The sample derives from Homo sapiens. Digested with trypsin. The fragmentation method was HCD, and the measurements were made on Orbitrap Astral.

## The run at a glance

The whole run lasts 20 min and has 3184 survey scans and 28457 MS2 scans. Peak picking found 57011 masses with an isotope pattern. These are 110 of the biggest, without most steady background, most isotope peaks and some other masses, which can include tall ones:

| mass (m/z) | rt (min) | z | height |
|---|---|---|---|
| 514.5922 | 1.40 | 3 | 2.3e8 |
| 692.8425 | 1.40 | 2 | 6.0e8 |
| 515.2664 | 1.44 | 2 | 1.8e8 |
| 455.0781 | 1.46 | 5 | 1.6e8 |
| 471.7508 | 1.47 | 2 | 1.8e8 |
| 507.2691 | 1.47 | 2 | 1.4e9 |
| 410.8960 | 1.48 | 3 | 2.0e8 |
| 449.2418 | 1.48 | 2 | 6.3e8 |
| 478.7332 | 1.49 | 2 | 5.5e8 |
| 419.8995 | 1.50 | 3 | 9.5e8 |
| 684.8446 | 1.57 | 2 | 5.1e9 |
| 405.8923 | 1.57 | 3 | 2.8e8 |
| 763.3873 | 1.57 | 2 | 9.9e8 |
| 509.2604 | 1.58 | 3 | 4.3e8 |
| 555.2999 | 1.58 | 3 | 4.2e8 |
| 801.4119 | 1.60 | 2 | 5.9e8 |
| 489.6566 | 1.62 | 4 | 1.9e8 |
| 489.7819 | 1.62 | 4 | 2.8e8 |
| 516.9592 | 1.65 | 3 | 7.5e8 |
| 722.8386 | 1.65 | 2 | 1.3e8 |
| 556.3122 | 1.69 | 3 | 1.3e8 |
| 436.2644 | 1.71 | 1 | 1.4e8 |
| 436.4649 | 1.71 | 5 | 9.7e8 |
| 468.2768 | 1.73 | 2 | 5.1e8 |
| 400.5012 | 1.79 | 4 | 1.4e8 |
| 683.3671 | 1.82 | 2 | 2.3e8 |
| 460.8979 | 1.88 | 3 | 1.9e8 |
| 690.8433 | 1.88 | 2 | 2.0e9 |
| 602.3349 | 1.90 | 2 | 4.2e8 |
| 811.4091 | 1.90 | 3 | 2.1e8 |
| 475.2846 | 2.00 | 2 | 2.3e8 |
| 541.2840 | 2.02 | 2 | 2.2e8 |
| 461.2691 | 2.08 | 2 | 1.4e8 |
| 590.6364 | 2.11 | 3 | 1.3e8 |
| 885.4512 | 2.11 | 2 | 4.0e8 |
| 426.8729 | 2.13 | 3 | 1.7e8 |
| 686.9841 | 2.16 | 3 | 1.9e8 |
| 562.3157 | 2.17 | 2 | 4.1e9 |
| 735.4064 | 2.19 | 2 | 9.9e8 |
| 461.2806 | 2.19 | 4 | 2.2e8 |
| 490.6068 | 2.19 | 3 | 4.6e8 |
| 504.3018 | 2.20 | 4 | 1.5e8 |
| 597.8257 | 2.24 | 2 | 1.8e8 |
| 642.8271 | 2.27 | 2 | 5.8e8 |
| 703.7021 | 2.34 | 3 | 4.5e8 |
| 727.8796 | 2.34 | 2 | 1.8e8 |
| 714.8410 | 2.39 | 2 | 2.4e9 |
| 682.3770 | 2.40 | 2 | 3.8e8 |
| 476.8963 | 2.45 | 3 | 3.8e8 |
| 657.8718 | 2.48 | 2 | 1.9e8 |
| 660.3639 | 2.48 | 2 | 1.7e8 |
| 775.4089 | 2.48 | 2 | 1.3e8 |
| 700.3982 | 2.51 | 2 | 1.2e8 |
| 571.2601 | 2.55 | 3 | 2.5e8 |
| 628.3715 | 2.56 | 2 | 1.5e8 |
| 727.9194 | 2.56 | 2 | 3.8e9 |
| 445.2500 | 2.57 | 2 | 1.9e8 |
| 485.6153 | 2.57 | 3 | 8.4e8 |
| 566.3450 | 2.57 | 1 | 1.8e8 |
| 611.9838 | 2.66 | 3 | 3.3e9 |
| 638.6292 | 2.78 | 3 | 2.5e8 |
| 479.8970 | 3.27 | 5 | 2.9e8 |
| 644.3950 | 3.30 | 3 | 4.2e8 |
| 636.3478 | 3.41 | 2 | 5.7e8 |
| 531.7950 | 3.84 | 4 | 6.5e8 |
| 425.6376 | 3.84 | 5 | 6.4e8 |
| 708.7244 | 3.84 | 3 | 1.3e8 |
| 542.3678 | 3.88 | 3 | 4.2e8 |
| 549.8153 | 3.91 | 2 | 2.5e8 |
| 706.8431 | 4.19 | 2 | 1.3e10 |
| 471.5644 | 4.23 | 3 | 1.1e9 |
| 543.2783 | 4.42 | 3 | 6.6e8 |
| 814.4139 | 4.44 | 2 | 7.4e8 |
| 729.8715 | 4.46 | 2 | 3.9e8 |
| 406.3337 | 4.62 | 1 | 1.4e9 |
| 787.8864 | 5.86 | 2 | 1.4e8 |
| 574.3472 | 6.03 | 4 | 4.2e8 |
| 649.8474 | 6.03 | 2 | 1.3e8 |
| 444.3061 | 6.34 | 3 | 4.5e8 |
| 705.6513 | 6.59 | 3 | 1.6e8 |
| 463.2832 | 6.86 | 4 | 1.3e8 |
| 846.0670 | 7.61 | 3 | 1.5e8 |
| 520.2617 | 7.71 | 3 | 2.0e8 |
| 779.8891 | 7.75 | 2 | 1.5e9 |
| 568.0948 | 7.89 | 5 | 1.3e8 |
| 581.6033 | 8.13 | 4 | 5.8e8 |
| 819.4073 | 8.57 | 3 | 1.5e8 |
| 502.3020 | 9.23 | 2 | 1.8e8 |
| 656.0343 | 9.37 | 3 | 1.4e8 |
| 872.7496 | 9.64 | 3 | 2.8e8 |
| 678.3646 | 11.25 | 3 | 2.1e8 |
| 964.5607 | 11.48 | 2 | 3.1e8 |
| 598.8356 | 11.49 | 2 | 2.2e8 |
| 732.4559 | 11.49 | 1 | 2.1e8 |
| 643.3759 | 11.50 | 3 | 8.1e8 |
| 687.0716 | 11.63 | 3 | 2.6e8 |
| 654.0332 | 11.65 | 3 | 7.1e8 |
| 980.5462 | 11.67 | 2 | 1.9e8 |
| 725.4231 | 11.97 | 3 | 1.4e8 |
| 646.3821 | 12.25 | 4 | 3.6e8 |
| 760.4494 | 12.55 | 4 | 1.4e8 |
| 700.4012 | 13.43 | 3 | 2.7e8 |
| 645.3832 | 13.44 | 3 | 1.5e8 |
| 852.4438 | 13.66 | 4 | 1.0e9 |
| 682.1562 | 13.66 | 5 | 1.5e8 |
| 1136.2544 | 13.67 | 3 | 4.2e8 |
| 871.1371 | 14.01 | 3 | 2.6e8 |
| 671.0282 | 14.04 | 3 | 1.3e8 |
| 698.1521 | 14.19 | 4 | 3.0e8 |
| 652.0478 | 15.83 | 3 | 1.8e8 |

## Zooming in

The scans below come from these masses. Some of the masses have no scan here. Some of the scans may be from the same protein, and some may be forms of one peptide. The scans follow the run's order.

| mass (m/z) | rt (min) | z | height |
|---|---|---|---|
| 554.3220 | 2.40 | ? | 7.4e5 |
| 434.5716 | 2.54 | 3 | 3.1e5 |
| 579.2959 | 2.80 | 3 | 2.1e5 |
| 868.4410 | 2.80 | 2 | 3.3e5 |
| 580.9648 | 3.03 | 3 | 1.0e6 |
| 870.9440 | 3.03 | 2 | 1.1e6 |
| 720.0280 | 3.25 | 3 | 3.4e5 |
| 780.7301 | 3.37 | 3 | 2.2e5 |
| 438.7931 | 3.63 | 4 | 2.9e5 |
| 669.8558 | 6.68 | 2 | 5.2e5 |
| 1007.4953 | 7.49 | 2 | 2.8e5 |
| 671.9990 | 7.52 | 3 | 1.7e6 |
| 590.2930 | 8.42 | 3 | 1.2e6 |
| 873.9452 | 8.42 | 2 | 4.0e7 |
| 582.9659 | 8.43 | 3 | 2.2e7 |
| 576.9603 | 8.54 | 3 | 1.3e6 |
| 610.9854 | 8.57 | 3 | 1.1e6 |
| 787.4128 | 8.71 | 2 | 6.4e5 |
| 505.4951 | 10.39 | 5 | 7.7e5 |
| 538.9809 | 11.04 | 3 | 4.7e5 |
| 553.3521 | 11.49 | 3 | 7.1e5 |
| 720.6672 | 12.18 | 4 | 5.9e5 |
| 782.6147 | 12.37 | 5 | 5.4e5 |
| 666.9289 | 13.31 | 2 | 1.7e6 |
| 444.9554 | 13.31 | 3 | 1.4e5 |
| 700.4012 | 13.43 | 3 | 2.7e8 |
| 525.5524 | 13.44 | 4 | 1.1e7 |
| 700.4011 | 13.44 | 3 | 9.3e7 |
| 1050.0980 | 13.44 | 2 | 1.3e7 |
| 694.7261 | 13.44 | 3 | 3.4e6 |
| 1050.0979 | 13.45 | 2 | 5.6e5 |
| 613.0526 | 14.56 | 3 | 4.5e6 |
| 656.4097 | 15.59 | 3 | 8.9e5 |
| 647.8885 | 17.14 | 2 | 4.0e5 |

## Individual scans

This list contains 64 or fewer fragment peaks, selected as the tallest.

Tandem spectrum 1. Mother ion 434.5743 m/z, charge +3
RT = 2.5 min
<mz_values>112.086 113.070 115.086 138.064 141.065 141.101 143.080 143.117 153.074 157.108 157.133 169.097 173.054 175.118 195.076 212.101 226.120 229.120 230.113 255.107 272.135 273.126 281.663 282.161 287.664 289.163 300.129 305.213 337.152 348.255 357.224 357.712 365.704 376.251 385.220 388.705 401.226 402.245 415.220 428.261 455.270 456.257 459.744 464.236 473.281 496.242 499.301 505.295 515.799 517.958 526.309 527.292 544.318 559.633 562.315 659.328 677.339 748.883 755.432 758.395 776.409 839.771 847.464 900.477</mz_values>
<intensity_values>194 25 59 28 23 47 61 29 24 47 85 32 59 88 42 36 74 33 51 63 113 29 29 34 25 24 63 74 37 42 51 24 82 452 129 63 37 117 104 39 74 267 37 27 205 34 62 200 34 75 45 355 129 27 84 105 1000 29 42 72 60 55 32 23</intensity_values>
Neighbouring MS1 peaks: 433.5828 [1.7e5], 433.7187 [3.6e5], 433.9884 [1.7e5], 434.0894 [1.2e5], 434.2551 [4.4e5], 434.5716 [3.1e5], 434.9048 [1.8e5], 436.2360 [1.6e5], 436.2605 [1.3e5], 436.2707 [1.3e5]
Leading candidate: no peptide assigned

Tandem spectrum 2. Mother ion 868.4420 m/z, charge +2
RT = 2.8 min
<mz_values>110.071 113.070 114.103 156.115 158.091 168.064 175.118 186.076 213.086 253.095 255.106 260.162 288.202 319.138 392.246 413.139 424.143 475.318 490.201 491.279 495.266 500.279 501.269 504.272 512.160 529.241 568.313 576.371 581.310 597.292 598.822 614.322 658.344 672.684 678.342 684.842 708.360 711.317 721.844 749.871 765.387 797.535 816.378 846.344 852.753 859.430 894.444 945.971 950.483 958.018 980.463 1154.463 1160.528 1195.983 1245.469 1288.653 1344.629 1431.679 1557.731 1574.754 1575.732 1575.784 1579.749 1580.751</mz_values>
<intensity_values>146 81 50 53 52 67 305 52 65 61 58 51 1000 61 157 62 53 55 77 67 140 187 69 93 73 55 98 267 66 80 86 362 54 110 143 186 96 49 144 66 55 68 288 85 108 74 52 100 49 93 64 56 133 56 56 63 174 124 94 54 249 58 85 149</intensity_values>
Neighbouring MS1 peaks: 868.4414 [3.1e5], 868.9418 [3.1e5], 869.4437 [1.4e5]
Leading candidate: [TMTpro]-SLATQDSDNPDLR, confident, 99%
Source protein: AP-1 complex subunit beta-1 (AP1B1, Q10567) (or a close relative)
Labelled peaks: 158.091 y1-NH3, 175.118 y1, 213.086 int PD, 288.202 y2, 392.246 b1, 500.279 y4, 576.371 b3, 597.292 y5-NH3, 614.322 y5, 816.378 y7, 859.430 prec-H2O 2+, 1160.528 y10, 1344.629 y12

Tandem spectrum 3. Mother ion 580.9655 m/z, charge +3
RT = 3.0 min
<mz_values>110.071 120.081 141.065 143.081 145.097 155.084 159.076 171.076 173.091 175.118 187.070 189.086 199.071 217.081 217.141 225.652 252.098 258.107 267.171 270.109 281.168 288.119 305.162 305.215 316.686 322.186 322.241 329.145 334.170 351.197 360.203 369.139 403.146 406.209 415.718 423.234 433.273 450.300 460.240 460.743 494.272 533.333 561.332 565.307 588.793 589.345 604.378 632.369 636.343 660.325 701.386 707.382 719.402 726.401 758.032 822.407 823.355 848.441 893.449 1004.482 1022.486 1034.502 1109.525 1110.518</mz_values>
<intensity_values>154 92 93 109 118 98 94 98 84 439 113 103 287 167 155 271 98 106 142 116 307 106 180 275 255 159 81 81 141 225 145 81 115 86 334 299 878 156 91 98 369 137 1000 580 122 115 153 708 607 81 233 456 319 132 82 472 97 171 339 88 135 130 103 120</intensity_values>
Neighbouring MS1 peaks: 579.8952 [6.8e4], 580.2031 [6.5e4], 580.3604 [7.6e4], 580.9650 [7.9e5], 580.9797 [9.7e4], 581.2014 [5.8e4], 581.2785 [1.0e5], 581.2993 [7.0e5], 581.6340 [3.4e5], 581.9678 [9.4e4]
Leading candidate: [TMTpro]-QQASEADAAAATFR, confident, 99%
Source protein: Galactose-1-phosphate uridylyltransferase (GALT, P07902)
Labelled peaks: 120.081 imm. F, 141.065 int AS-H2O, 143.081 int AA, 145.097 int AT-CO, 159.076 int AS, 173.091 int AT, 175.118 y1, 187.070 int AD, 189.086 int SE-CO, 199.071 int SE-H2O, 217.081 int SE, 258.107 int ADA, 270.109 int ASE-H2O, 288.119 int ASE, 305.162 y2-NH3, 305.215 tag ion, 322.186 y2, 329.145 int ADAA, 403.146 int SEAD, 406.209 y3-NH3, 423.234 y3, 433.273 b1, 494.272 y4, 533.333 a2, 561.332 b2, 565.307 y5, 604.378 a3, 632.369 b3, 636.343 y6, 701.386 b4-H2O, 707.382 y7, 719.402 b4, 822.407 y8, 848.441 b5, 893.449 y9, 1004.482 y10-H2O, 1022.486 y10, 1034.502 b7, 1109.525 y11

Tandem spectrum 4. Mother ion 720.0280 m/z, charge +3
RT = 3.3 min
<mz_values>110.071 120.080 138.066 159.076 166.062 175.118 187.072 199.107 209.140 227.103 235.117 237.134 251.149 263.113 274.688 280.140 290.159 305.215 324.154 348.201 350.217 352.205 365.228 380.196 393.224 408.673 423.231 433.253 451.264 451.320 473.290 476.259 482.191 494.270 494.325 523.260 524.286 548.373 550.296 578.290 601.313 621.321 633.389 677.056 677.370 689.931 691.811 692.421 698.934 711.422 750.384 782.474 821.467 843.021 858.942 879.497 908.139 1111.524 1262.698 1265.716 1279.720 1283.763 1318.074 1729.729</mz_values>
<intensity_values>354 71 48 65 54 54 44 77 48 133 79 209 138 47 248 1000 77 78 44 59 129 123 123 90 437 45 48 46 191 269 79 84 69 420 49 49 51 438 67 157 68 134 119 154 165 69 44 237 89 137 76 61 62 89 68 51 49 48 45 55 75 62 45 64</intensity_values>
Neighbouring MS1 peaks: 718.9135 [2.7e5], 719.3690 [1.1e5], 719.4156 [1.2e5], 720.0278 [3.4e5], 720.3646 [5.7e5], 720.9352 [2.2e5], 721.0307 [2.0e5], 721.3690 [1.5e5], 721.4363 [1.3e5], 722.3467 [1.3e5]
Leading candidate: GEGGTTNPHIFPEGSEPK[TMTpro], leaning, 75%
Source protein: Ubiquitin thioesterase OTUB1 (OTUB1, Q96FW1), if the peptide is right
Labelled peaks: 110.071 imm. H, 120.080 imm. F, 159.076 a2, 187.072 b2, 274.688 y2 2+, 305.215 tag ion, 348.201 int PHI, 451.320 y1, 524.286 y7 2+, 548.373 y2, 821.467 y5, 1111.524 b11

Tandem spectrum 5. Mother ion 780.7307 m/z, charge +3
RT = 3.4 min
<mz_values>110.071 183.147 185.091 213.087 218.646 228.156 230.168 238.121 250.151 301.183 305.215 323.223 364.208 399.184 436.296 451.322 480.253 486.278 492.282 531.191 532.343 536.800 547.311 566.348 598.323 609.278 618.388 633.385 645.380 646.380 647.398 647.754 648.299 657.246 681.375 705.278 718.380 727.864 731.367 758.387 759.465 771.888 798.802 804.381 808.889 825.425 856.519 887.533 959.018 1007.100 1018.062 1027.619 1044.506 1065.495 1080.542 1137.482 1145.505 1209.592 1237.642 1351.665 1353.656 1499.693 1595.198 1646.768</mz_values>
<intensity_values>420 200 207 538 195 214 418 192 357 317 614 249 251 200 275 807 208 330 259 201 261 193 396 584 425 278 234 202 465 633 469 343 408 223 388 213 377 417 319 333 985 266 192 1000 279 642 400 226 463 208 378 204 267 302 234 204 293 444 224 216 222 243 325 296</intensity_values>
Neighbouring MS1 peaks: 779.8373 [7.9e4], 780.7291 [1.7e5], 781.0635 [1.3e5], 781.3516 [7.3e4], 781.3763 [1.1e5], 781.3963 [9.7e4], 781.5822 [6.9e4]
Leading candidate: [TMTpro]-NQVIQTGPDEEGSDDK[TMTpro], confident, 99%
Source protein: Importin-7 (IPO7, O95373)
Labelled peaks: 305.215 tag ion, 451.322 y1, 547.311 b2, 566.348 y2, 618.388 a3, 646.380 b3, 648.299 y9 2+, 681.375 y3, 759.465 b4, 825.425 y5, 887.533 b5, 1065.495 y7-H2O

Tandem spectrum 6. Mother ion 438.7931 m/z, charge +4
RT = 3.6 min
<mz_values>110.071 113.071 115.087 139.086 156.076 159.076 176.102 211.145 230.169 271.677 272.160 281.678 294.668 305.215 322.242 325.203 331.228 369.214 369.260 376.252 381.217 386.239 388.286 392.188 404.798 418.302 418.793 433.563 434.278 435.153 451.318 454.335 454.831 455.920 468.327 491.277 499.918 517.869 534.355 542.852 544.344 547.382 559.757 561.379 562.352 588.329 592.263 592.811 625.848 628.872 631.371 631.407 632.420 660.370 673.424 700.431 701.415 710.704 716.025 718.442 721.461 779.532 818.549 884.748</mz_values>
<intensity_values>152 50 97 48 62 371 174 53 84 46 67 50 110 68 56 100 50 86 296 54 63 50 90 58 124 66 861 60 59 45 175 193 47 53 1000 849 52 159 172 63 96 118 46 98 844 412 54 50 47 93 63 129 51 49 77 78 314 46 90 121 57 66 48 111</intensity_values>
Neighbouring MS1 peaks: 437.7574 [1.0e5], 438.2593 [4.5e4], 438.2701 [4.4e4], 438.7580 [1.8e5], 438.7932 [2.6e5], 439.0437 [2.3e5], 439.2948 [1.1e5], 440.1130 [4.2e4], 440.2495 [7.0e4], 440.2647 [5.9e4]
Leading candidate: [TMTpro]-K[TMTpro]VVVSPT[Dehydrated]K[TMTpro], fairly confident, 90%
Source protein: Nucleolin (NCL, P19338)
Labelled peaks: 305.215 tag ion, 369.260 b1 2+, 418.793 b2 2+, 451.318 y1, 468.327 b3 2+, 517.869 b4 2+, 534.355 y2, 561.379 b5 2+, 631.407 y3, 700.431 y4-H2O, 701.415 y4-NH3, 718.442 y4

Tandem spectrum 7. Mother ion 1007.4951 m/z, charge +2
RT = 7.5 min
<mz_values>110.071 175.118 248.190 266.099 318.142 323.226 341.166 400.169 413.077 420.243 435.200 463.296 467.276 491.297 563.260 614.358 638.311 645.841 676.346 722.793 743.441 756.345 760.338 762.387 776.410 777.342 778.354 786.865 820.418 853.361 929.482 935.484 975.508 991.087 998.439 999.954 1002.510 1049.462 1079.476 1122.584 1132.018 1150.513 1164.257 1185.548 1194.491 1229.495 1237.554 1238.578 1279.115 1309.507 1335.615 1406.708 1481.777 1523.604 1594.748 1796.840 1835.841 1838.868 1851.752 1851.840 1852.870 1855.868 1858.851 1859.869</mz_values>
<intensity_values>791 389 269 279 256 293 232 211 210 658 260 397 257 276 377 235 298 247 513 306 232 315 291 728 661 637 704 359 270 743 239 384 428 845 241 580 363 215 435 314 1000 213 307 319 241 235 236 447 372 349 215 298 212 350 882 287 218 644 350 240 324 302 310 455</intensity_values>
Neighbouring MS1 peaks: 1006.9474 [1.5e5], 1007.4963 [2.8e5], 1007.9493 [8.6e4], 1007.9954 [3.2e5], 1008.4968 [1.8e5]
Leading candidate: [TMTpro]-DLENAQFSEIQMER, confident, 99%
Source protein: Thiol S-methyltransferase TMT1B (TMT1B, Q6UX53)
Labelled peaks: 175.118 y1, 420.243 b1, 435.200 y3, 563.260 y4, 676.346 y5, 776.410 b4, 975.508 b6, 1122.584 b7, 1150.513 y9-NH3, 1238.578 y10, 1335.615 y11-NH3, 1594.748 y13

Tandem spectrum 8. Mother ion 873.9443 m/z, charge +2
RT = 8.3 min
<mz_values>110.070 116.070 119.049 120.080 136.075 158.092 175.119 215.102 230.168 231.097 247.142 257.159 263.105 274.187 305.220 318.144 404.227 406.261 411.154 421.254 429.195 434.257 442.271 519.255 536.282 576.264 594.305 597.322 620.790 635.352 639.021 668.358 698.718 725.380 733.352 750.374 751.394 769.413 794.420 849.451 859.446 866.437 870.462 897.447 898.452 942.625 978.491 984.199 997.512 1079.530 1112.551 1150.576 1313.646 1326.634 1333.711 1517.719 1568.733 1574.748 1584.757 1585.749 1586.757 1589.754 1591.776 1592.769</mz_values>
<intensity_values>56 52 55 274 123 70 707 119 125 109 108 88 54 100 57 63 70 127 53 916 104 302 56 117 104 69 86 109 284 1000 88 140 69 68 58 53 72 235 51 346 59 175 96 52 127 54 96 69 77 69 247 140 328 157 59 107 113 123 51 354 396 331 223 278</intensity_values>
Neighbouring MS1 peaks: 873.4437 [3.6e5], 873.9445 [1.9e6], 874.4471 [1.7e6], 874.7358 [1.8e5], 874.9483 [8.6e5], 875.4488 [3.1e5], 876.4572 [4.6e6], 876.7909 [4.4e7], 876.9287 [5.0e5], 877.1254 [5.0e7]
Leading candidate: [TMTpro]-EYATEVDVDFVR, confident, 99%
Source protein: AP-1 complex subunit beta-1 (AP1B1, Q10567) (or a close relative)
Labelled peaks: 120.080 imm. F, 136.075 imm. Y, 158.092 y1-NH3, 175.119 y1, 215.102 int VD, 231.097 int TE, 247.142 int FV, 257.159 y2-NH3, 263.105 int DF, 274.187 y2, 404.227 y3-NH3, 406.261 a1, 421.254 y3, 429.195 int VDVD, 434.257 b1, 519.255 y4-NH3, 536.282 y4, 597.322 b2, 635.352 y5, 668.358 b3, 733.352 y6-NH3, 750.374 y6, 751.394 b4-H2O, 769.413 b4, 849.451 y7, 898.452 b5, 978.491 y8, 997.512 b6, 1079.530 y9, 1112.551 b7, 1150.576 y10, 1313.646 y11, 1326.634 b9

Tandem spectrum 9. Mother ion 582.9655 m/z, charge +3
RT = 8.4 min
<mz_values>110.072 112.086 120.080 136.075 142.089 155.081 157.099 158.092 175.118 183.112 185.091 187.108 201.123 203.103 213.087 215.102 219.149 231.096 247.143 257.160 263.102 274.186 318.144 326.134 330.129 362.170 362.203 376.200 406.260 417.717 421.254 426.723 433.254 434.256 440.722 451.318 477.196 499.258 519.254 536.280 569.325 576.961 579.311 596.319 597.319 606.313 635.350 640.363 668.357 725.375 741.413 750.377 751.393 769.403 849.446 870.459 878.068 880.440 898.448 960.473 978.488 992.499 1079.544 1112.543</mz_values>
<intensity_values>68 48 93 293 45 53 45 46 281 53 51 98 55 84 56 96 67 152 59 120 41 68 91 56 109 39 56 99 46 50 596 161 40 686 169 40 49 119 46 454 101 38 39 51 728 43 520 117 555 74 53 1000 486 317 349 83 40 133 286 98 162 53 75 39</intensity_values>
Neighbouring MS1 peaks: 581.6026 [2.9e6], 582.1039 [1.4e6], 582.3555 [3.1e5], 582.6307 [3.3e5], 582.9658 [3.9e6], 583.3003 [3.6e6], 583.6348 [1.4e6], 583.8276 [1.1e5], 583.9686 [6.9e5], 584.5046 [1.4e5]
Same neutral mass as scan 8, at another charge and at about the same time. The peaks in common include scan 8's y2, y3, y4, y5, y6, y7, y8 and y9.
Leading candidate: [TMTpro]-EYATEVDVDFVR, confident, 99%
Source protein: AP-1 complex subunit beta-1 (AP1B1, Q10567) (or a close relative)
Labelled peaks: 112.086 imm. R-NH3, 120.080 imm. F, 136.075 imm. Y, 158.092 y1-NH3, 175.118 y1, 187.108 int VD-CO, 203.103 int TE-CO, 213.087 int TE-H2O, 215.102 int VD, 219.149 int FV-CO, 231.096 int TE, 247.143 int FV, 257.160 y2-NH3, 263.102 int DF, 274.186 y2, 330.129 int DVD, 362.170 int VDF, 406.260 a1, 421.254 y3, 434.256 b1, 477.196 int DVDF, 519.254 y4-NH3, 536.280 y4, 569.325 a2, 576.961 prec-H2O 3+, 579.311 b2-H2O, 597.319 b2, 635.350 y5, 640.363 a3, 668.357 b3, 741.413 a4, 750.377 y6, 751.393 b4-H2O, 769.403 b4, 849.446 y7, 880.440 b5-H2O, 898.448 b5, 960.473 y8-H2O, 978.488 y8, 1079.544 y9, 1112.543 b7

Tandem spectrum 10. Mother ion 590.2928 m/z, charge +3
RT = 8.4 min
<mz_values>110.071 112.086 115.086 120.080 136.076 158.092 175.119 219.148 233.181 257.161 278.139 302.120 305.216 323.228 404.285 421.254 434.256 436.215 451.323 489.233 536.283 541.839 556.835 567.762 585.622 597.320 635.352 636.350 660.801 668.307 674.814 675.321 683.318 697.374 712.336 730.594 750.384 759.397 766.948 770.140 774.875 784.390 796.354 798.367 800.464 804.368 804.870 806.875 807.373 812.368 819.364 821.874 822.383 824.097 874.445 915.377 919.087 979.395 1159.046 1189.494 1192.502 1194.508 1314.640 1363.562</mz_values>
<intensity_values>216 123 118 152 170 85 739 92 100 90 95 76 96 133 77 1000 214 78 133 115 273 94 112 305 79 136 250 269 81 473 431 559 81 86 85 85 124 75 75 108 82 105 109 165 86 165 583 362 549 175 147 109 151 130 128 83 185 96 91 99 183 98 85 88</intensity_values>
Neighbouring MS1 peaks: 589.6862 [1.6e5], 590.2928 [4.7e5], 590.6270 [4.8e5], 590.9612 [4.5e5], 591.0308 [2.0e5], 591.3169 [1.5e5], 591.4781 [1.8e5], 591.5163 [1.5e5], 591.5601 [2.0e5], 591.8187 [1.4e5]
Against scan 9, the neutral mass is about 21.98 Da heavier. The peaks in common include scan 9's b1, b2, y1, y3, y4 and y5.
Leading candidate: [TMTpro]-EYATEVDVDFVR plus a sodium ion in place of a proton (+21.982 Da), site not determined, fairly confident, 90%
Source protein: AP-1 complex subunit beta-1 (AP1B1, Q10567) (or a close relative)
Labelled peaks: 112.086 imm. R-NH3, 120.080 imm. F, 136.076 imm. Y, 158.092 y1-NH3, 175.119 y1, 257.161 y2-NH3, 305.216 tag ion, 421.254 y3, 434.256 b1, 436.215 y7 2+, 536.283 y4, 597.320 b2, 635.352 y5, 668.307 y11 2+

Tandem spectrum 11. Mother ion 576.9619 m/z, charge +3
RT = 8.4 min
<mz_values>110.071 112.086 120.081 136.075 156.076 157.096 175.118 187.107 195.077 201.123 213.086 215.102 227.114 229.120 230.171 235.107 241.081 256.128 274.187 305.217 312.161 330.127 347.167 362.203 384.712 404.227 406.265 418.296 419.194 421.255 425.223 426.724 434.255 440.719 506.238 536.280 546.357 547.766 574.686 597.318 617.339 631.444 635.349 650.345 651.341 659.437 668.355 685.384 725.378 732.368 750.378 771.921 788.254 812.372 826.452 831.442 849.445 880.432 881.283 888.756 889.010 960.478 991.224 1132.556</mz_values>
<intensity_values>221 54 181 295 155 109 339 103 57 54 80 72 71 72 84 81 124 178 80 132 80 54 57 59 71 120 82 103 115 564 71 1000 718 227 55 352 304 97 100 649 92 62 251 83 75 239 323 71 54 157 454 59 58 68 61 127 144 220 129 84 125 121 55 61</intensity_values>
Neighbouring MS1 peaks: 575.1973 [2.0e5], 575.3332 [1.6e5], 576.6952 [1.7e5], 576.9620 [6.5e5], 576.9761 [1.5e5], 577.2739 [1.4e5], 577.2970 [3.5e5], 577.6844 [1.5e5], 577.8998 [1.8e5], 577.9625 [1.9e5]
Compared with scan 8, this peptide measures about 18.01 Da lighter. Shared peaks include that scan's b3, y1, y2, y3, y4, y5, y6 and y7. Shifted by that mass: that scan's b5 to 880.432, y10 to 1132.556.
Leading candidate: [TMTpro]-EYAT[Dehydrated]EVDVDFVR, tentative, 50%; alternatively [TMTpro]-EYATE[Dehydrated]VDVDFVR, tentative, 40%
The doubt is over which residue is modified.
Source protein: AP-1 complex subunit beta-1 (AP1B1, Q10567) (or a close relative)
Labelled peaks for the first candidate: 112.086 imm. R-NH3, 120.081 imm. F, 136.075 imm. Y, 175.118 y1, 187.107 int VD-CO, 195.077 int T[Dehydrated]E-H2O, 201.123 int EV-CO, 213.086 int T[Dehydrated]E, 215.102 int VD, 229.120 int EV, 235.107 int YA, 274.187 y2, 330.127 int DVD, 404.227 y3-NH3, 406.265 a1, 421.255 y3, 425.223 y7 2+, 434.255 b1, 536.280 y4, 597.318 b2, 617.339 y5-H2O, 635.349 y5, 650.345 b3-H2O, 668.355 b3, 732.368 y6-H2O, 750.378 y6, 831.442 y7-H2O, 849.445 y7, 880.432 b5, 960.478 y8-H2O, 1132.556 y10

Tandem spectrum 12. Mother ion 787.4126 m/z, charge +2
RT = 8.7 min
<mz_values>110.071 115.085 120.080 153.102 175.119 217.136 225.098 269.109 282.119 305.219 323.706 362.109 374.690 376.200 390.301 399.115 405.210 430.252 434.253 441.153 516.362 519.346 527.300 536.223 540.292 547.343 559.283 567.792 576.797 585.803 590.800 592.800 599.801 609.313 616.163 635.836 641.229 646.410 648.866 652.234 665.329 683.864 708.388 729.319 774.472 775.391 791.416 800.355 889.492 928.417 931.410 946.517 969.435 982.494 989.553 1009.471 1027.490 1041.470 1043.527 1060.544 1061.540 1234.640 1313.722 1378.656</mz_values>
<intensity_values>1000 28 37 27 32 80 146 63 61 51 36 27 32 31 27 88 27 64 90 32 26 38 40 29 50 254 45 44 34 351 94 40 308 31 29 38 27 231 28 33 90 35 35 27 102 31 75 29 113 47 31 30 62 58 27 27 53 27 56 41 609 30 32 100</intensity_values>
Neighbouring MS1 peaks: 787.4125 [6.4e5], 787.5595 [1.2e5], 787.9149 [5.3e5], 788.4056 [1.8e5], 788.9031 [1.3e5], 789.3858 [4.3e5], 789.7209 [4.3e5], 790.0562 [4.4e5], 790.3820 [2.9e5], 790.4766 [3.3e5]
Leading candidate: [TMTpro]-EIVQDGDHMII, confident, 99%
Source protein: Retinol-binding protein 1 (RBP1, P09455)
Labelled peaks: 110.071 imm. H, 269.109 int HM, 434.253 b1, 441.153 int GDHM, 519.346 a2, 547.343 b2, 590.800 b8-H2O 2+, 599.801 b8 2+, 646.410 b3, 665.329 b9 2+, 774.472 b4, 800.355 y7, 889.492 b5, 928.417 y8, 946.517 b6, 1009.471 y9-H2O, 1027.490 y9, 1043.527 b7-H2O, 1061.540 b7

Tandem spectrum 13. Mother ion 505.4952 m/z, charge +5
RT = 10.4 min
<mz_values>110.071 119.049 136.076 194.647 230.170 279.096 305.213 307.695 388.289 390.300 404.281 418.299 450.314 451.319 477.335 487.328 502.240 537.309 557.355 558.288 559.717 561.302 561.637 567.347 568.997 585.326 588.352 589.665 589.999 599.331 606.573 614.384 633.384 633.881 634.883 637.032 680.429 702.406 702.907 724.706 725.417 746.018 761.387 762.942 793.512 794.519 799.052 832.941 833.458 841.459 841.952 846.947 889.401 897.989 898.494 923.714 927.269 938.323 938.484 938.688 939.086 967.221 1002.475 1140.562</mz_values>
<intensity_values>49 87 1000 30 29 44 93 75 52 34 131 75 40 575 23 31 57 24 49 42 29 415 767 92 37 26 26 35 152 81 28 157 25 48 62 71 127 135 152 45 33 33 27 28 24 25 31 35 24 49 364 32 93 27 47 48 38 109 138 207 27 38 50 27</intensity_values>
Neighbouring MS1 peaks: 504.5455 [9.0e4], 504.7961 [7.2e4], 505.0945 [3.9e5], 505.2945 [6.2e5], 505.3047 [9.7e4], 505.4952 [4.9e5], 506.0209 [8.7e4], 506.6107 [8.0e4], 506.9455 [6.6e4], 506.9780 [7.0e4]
Leading candidate: [TMTpro]-VYLLYRPGHYDILYK[TMTpro] as its M+2 isotope, confident, 99%
Source protein: Ubiquitin thioesterase OTUB1 (OTUB1, Q96FW1)
Labelled peaks: 110.071 imm. H, 136.076 imm. Y, 279.096 int YD, 305.213 tag ion, 307.695 y2 2+, 404.281 b1, 451.319 y1, 561.302 b11 3+, 561.637 b11 3+ isotope, 567.347 b2, 614.384 y2, 633.881 b8 2+, 680.429 b3, 702.406 b9 2+, 702.907 b9 2+ isotope, 793.512 b4, 794.519 b4 isotope, 832.941 b11-NH3 2+, 841.459 b11 2+, 897.989 b12 2+, 898.494 b12 2+ isotope

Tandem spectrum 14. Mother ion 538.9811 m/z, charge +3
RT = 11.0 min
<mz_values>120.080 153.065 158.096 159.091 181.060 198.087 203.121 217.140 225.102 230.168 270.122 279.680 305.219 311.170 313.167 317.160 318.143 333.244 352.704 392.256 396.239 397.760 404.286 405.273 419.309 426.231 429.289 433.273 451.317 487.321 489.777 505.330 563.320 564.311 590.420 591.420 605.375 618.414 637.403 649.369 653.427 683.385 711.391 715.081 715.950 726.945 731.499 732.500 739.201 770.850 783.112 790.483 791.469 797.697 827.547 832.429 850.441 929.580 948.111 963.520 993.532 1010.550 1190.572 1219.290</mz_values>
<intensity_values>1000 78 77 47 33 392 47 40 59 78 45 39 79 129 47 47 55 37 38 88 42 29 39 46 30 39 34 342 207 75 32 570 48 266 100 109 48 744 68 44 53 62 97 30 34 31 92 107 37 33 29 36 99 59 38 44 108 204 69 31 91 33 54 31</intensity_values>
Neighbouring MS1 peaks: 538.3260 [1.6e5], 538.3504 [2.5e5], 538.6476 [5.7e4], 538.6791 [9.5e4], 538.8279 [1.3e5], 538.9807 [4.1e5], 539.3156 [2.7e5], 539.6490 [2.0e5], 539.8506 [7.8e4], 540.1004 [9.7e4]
Leading candidate: [TMTpro]-QMFLAT[Dehydrated]WK[TMTpro], fairly confident, 85%
Source protein: AP-1 complex subunit beta-1 (AP1B1, Q10567)
Labelled peaks: 120.080 imm. F, 159.091 imm. W, 396.239 y4 2+, 405.273 a1, 433.273 b1, 451.317 y1, 564.311 b2, 637.403 y2, 683.385 a3, 791.469 y4

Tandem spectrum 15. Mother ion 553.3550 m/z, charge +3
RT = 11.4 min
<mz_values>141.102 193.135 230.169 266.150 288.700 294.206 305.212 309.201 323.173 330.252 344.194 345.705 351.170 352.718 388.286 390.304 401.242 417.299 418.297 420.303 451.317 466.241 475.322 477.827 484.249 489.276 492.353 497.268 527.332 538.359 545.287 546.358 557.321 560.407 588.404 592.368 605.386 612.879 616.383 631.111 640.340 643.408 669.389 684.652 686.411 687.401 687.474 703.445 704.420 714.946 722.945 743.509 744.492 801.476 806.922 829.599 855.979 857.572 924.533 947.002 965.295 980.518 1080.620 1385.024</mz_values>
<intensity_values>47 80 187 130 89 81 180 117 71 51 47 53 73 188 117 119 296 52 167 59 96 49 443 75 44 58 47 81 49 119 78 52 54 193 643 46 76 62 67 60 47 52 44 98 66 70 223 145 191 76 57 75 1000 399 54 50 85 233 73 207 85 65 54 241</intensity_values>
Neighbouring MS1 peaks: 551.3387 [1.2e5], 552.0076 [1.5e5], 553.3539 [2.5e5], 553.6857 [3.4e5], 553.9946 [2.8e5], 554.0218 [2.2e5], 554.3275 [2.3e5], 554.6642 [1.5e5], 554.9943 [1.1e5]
Leading candidate: [TMTpro]-IGIVGLPN[Ammonia-loss]VGK[TMTpro], leaning, 70%
Source protein: Obg-like ATPase 1 (OLA1, Q9NTK5), if the peptide is right
Labelled peaks: 305.212 tag ion, 352.718 y4 2+, 390.304 a1, 401.242 y5 2+, 418.297 b1, 451.317 y1, 475.322 b2, 560.407 a3, 588.404 b3, 592.368 y9 2+, 686.411 y4-H2O, 687.401 y4-NH3, 687.474 b4, 704.420 y4, 744.492 b5, 801.476 y5, 857.572 b6

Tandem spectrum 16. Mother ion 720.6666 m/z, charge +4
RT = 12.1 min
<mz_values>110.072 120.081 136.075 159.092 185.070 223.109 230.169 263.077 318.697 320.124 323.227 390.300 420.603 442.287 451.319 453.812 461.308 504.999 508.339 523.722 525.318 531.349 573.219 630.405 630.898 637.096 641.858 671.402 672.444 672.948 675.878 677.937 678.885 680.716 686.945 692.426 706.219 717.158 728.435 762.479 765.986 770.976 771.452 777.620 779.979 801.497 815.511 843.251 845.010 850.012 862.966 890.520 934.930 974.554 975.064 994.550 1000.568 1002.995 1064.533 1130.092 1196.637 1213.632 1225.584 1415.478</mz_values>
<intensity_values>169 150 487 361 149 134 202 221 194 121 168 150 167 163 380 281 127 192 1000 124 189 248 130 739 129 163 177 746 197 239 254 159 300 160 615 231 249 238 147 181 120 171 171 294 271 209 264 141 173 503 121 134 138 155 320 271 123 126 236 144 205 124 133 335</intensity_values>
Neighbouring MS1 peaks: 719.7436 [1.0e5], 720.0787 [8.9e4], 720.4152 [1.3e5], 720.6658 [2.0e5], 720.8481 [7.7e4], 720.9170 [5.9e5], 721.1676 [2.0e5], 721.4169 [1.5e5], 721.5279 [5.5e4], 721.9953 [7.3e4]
Leading candidate: [TMTpro]-GK[TMTpro]LPGPTLWASYSLEYGK[TMTpro], confident, 99%
Source protein: Adenine phosphoribosyltransferase (APRT, P07741)
Labelled peaks: 136.075 imm. Y, 159.092 imm. W, 451.319 y1, 508.339 y2, 531.349 b5 2+, 630.405 b7 2+, 671.402 y3, 677.937 b8-H2O 2+, 686.945 b8 2+, 770.976 b9-H2O 2+, 779.979 b9 2+, 815.511 b10 2+, 850.012 b11-H2O 2+, 975.064 b13-H2O 2+, 1000.568 y6

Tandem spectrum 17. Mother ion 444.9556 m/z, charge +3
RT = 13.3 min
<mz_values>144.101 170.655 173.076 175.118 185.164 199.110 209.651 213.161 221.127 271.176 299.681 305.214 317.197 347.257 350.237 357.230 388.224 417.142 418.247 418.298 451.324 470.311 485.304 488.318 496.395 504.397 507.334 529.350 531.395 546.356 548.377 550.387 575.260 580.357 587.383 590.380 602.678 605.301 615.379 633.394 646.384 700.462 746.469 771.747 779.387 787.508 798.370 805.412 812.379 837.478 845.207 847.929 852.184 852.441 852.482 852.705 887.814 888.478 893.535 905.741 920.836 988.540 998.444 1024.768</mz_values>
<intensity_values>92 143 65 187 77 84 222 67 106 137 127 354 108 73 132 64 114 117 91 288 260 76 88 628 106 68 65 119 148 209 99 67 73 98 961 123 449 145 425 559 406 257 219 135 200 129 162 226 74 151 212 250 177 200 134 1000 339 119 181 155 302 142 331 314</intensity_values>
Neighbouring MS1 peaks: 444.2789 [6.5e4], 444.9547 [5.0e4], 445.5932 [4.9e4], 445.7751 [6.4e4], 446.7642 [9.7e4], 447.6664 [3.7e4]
Leading candidate: [TMTpro]-IQSLVSILR, confident, 99%
Source protein: H(+)/Cl(-) exchange transporter 6 (CLCN6, P51797)
Labelled peaks: 175.118 y1, 271.176 y2-NH3, 305.214 tag ion, 418.298 b1, 470.311 y4-H2O, 488.318 y4, 546.356 b2, 587.383 y5, 615.379 b3-H2O, 633.394 b3, 700.462 y6, 746.469 b4, 787.508 y7

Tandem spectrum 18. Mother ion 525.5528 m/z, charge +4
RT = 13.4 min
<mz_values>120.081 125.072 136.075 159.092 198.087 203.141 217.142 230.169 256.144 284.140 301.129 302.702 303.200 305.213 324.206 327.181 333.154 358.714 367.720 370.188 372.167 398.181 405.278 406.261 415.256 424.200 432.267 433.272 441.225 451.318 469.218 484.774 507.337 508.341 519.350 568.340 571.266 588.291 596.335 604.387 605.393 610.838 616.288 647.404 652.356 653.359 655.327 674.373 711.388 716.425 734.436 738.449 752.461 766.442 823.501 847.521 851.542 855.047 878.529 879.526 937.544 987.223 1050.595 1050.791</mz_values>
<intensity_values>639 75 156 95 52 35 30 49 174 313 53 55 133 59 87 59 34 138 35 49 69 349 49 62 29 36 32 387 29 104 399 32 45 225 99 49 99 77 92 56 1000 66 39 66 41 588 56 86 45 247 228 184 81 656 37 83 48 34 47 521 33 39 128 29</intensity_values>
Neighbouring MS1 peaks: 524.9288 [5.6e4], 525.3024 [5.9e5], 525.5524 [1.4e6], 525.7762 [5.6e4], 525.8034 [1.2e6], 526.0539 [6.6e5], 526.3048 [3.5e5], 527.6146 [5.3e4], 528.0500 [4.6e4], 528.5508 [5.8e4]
Leading candidate: [TMTpro]-QYGIIPWNAFPGK[TMTpro], confident, 99%
Source protein: Neuronal membrane glycoprotein M6-b (GPM6B, Q13491)
Labelled peaks: 120.081 imm. F, 136.075 imm. Y, 159.092 imm. W, 256.144 int PW-CO, 284.140 int PW, 301.129 int WN, 303.200 y3 2+, 305.213 tag ion, 333.154 int NAF, 372.167 int WNA, 398.181 int PWN, 405.278 a1, 433.272 b1, 451.318 y1, 469.218 int PWNA, 508.341 y2, 568.340 a2, 596.335 b2, 605.393 y3, 610.838 y8 2+, 616.288 int PWNAF, 653.359 b3, 738.449 a4, 752.461 y4, 766.442 b4, 823.501 y5, 879.526 b5, 937.544 y6

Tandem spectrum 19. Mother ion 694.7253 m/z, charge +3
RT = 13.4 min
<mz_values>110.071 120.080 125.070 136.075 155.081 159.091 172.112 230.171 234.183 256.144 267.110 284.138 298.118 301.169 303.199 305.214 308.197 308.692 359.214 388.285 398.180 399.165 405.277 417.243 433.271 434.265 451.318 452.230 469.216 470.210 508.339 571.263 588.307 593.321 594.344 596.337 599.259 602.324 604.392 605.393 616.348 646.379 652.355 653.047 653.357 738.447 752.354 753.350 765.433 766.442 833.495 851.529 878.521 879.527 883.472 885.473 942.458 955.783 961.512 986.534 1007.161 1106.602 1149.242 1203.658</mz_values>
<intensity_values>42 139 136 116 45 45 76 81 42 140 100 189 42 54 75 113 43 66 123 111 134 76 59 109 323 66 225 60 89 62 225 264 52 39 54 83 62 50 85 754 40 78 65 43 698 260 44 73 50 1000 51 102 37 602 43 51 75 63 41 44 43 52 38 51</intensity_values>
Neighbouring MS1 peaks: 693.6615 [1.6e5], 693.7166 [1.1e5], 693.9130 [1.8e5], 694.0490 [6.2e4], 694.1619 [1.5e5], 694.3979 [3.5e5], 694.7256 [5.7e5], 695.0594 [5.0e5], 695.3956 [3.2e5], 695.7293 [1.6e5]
Relative to scan 18, this peptide measures about 17.03 Da lighter. Recurring here: that scan's b2, b3, b4, b5, y1, y2, y3 and y3 2+. Moved by the same mass, divided by the ion's charge: scan 18's y8 2+ to 602.324.
Leading candidate: [TMTpro]-QYGIIPWN[Ammonia-loss]AFPGK[TMTpro], leaning, 70%
Source protein: Neuronal membrane glycoprotein M6-b (GPM6B, Q13491), if the peptide is right
Labelled peaks: 120.080 imm. F, 136.075 imm. Y, 155.081 int PG, 159.091 imm. W, 256.144 int PW-CO, 284.138 int PW, 303.199 y3 2+, 305.214 tag ion, 405.277 a1, 433.271 b1, 451.318 y1, 508.339 y2, 596.337 b2, 599.259 int PWN[Ammonia-loss]AF, 602.324 y8 2+, 605.393 y3, 653.357 b3, 738.447 a4, 766.442 b4, 851.529 a5, 879.527 b5, 1106.602 y7, 1203.658 y8

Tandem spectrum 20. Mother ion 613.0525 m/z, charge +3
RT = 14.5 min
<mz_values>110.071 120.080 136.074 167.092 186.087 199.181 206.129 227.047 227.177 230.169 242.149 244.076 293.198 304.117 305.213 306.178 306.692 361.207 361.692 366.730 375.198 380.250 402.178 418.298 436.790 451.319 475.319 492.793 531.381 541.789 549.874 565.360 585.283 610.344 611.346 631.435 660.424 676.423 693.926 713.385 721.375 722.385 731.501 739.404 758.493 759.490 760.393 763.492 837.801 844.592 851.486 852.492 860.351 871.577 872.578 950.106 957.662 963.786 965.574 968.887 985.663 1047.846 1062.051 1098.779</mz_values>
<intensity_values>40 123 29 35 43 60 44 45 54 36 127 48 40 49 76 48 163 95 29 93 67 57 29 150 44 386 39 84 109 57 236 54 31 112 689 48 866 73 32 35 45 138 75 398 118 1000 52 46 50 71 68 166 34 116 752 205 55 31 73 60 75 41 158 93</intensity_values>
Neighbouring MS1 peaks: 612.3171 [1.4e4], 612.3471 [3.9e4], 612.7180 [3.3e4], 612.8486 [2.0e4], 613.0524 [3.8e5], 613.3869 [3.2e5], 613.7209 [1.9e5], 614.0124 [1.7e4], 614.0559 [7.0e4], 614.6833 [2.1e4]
Leading candidate: [TMTpro]-LLEVIILQC[Carbamidomethyl]K[TMTpro], confident, 99%
Source protein: Importin-7 (IPO7, O95373) (or a close relative)
Labelled peaks: 242.149 int LQ, 305.213 tag ion, 306.178 y2 2+, 361.692 y3-NH3 2+, 402.178 int LQC[Carbamidomethyl], 418.298 b1, 451.319 y1, 531.381 b2, 611.346 y2, 660.424 b3, 722.385 y3-NH3, 731.501 a4, 739.404 y3, 759.490 b4, 852.492 y4, 872.578 b5, 957.662 a6, 965.574 y5, 985.663 b6

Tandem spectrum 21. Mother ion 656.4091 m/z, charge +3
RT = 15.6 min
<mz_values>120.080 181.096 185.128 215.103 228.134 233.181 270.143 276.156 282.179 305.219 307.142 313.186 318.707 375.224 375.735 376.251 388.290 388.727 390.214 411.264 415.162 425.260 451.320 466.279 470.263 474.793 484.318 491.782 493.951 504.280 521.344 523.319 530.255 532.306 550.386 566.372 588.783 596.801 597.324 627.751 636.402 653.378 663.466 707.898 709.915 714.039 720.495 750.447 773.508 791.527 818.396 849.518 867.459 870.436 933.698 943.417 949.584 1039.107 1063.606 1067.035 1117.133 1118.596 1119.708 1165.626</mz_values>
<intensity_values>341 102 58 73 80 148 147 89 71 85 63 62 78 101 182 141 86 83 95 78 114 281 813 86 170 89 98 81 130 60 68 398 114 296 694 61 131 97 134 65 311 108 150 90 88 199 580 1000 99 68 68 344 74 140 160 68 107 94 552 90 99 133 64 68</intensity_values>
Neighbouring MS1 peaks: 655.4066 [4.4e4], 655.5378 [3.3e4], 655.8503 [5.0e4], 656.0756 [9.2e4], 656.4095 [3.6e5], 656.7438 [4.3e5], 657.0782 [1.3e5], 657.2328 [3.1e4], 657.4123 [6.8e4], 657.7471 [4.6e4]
Leading candidate: [TMTpro]-AFLNVVDIAGLVK[TMTpro], confident, 99%
Source protein: Obg-like ATPase 1 (OLA1, Q9NTK5)
Labelled peaks: 120.080 imm. F, 185.128 int IA, 215.103 int VD, 228.134 int LN, 313.186 int NVV, 376.251 b1, 451.320 y1, 523.319 b2, 550.386 y2, 636.402 b3, 663.466 y3, 720.495 y4, 750.447 b4, 791.527 y5, 849.518 b5, 1063.606 b7

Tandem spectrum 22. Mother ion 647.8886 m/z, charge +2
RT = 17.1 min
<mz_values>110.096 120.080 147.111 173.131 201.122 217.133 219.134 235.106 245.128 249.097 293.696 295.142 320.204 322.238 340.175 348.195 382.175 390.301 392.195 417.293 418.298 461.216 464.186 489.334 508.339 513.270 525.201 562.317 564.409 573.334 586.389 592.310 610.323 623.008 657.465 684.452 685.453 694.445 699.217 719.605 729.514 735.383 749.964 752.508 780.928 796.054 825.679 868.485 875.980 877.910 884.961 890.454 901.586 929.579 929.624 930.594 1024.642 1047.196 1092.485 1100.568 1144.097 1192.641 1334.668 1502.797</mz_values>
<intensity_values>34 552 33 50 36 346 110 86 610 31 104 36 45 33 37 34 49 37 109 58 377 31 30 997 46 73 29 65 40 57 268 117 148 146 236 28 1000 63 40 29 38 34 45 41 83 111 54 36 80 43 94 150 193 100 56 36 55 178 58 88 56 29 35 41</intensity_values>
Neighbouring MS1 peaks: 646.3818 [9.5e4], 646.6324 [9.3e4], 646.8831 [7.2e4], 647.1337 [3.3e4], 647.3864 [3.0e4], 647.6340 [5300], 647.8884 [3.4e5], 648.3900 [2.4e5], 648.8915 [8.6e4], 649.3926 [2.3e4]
Leading candidate: [TMTpro]-LAPVPFFSL, confident, 99%
Source protein: Adenine phosphoribosyltransferase (APRT, P07741)
Labelled peaks: 120.080 imm. F, 201.122 y2-H2O, 217.133 int PF-CO, 219.134 y2, 235.106 int FS, 245.128 int PF, 295.142 int FF, 348.195 y3-H2O, 382.175 int FFS, 390.301 a1, 392.195 int PFF, 418.298 b1, 489.334 b2, 513.270 y4, 586.389 b3, 592.310 y5-H2O, 610.323 y5, 657.465 a4, 685.453 b4, 901.586 a6, 929.579 b6

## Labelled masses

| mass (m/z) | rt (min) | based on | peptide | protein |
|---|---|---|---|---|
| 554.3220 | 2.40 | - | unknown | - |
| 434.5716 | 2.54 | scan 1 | unknown | - |
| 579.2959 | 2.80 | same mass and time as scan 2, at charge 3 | [TMTpro]-SLATQDSDNPDLR | AP1B1 (or a close relative) |
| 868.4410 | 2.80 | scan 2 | [TMTpro]-SLATQDSDNPDLR | AP1B1 (or a close relative) |
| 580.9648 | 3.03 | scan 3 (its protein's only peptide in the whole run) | [TMTpro]-QQASEADAAAATFR | GALT (rests on one peptide) |
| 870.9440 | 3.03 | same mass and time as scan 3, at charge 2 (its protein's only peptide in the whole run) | [TMTpro]-QQASEADAAAATFR | GALT (rests on one peptide) |
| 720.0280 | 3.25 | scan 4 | GEGGTTNPHIFPEGSEPK[TMTpro] (uncertain) | OTUB1, if the peptide is right |
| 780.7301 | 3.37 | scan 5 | [TMTpro]-NQVIQTGPDEEGSDDK[TMTpro] | IPO7 |
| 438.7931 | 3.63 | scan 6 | [TMTpro]-K[TMTpro]VVVSPT[Dehydrated]K[TMTpro] | NCL |
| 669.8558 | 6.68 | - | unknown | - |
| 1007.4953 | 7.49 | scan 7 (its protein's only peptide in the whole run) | [TMTpro]-DLENAQFSEIQMER | TMT1B (rests on one peptide) |
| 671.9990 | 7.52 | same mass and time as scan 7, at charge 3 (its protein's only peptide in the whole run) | [TMTpro]-DLENAQFSEIQMER | TMT1B (rests on one peptide) |
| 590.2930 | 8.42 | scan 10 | [TMTpro]-EYATEVDVDFVR plus a sodium ion in place of a proton (+21.982 Da), site not determined | AP1B1 (or a close relative) |
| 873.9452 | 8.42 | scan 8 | [TMTpro]-EYATEVDVDFVR | AP1B1 (or a close relative) |
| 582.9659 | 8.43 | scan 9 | [TMTpro]-EYATEVDVDFVR | AP1B1 (or a close relative) |
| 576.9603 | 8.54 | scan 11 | [TMTpro]-EYAT[Dehydrated]EVDVDFVR (site uncertain) | AP1B1 (or a close relative) |
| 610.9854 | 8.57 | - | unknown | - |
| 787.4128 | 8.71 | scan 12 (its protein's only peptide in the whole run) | [TMTpro]-EIVQDGDHMII | RBP1 (rests on one peptide) |
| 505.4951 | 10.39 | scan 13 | [TMTpro]-VYLLYRPGHYDILYK[TMTpro] as its M+2 isotope | OTUB1 |
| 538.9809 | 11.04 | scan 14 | [TMTpro]-QMFLAT[Dehydrated]WK[TMTpro] | AP1B1 |
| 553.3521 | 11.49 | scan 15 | [TMTpro]-IGIVGLPN[Ammonia-loss]VGK[TMTpro] (uncertain) | OLA1, if the peptide is right |
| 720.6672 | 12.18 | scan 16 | [TMTpro]-GK[TMTpro]LPGPTLWASYSLEYGK[TMTpro] | APRT |
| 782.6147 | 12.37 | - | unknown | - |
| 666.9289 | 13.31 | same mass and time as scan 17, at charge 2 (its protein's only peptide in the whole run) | [TMTpro]-IQSLVSILR | CLCN6 (rests on one peptide) |
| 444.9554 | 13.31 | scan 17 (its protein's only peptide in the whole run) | [TMTpro]-IQSLVSILR | CLCN6 (rests on one peptide) |
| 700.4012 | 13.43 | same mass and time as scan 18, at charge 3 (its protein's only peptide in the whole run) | [TMTpro]-QYGIIPWNAFPGK[TMTpro] | GPM6B (rests on one peptide) |
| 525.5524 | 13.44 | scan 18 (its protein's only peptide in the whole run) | [TMTpro]-QYGIIPWNAFPGK[TMTpro] | GPM6B (rests on one peptide) |
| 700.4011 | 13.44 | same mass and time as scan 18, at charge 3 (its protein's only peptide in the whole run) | [TMTpro]-QYGIIPWNAFPGK[TMTpro] | GPM6B (rests on one peptide) |
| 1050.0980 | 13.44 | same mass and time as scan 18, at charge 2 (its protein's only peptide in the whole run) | [TMTpro]-QYGIIPWNAFPGK[TMTpro] | GPM6B (rests on one peptide) |
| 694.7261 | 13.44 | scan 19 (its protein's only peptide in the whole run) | [TMTpro]-QYGIIPWN[Ammonia-loss]AFPGK[TMTpro] (uncertain) | GPM6B, if the peptide is right (rests on one peptide) |
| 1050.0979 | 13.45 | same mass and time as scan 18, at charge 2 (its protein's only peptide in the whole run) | [TMTpro]-QYGIIPWNAFPGK[TMTpro] | GPM6B (rests on one peptide) |
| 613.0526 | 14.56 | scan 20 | [TMTpro]-LLEVIILQC[Carbamidomethyl]K[TMTpro] | IPO7 (or a close relative) |
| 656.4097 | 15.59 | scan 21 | [TMTpro]-AFLNVVDIAGLVK[TMTpro] | OLA1 |
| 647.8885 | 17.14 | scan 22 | [TMTpro]-LAPVPFFSL | APRT |

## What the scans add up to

- Scans 2, 8, 9, 10, 11 and 14: 3 peptides of AP-1 complex subunit beta-1 (AP1B1, Q10567). These scans cover residues 360-371, 508-520 and 844-851 of its 949 residues. 2 of the peptides could also come from a close relative.
- Scans 5 and 20: 2 peptides of Importin-7 (IPO7, O95373). These scans cover residues 589-604 and 741-750 of its 1038 residues. 1 of the peptides could also come from a close relative.
- Scans 16 and 22: 2 peptides of Adenine phosphoribosyltransferase (APRT, P07741). These scans cover residues 90-107 and 168-176 of its 180 residues.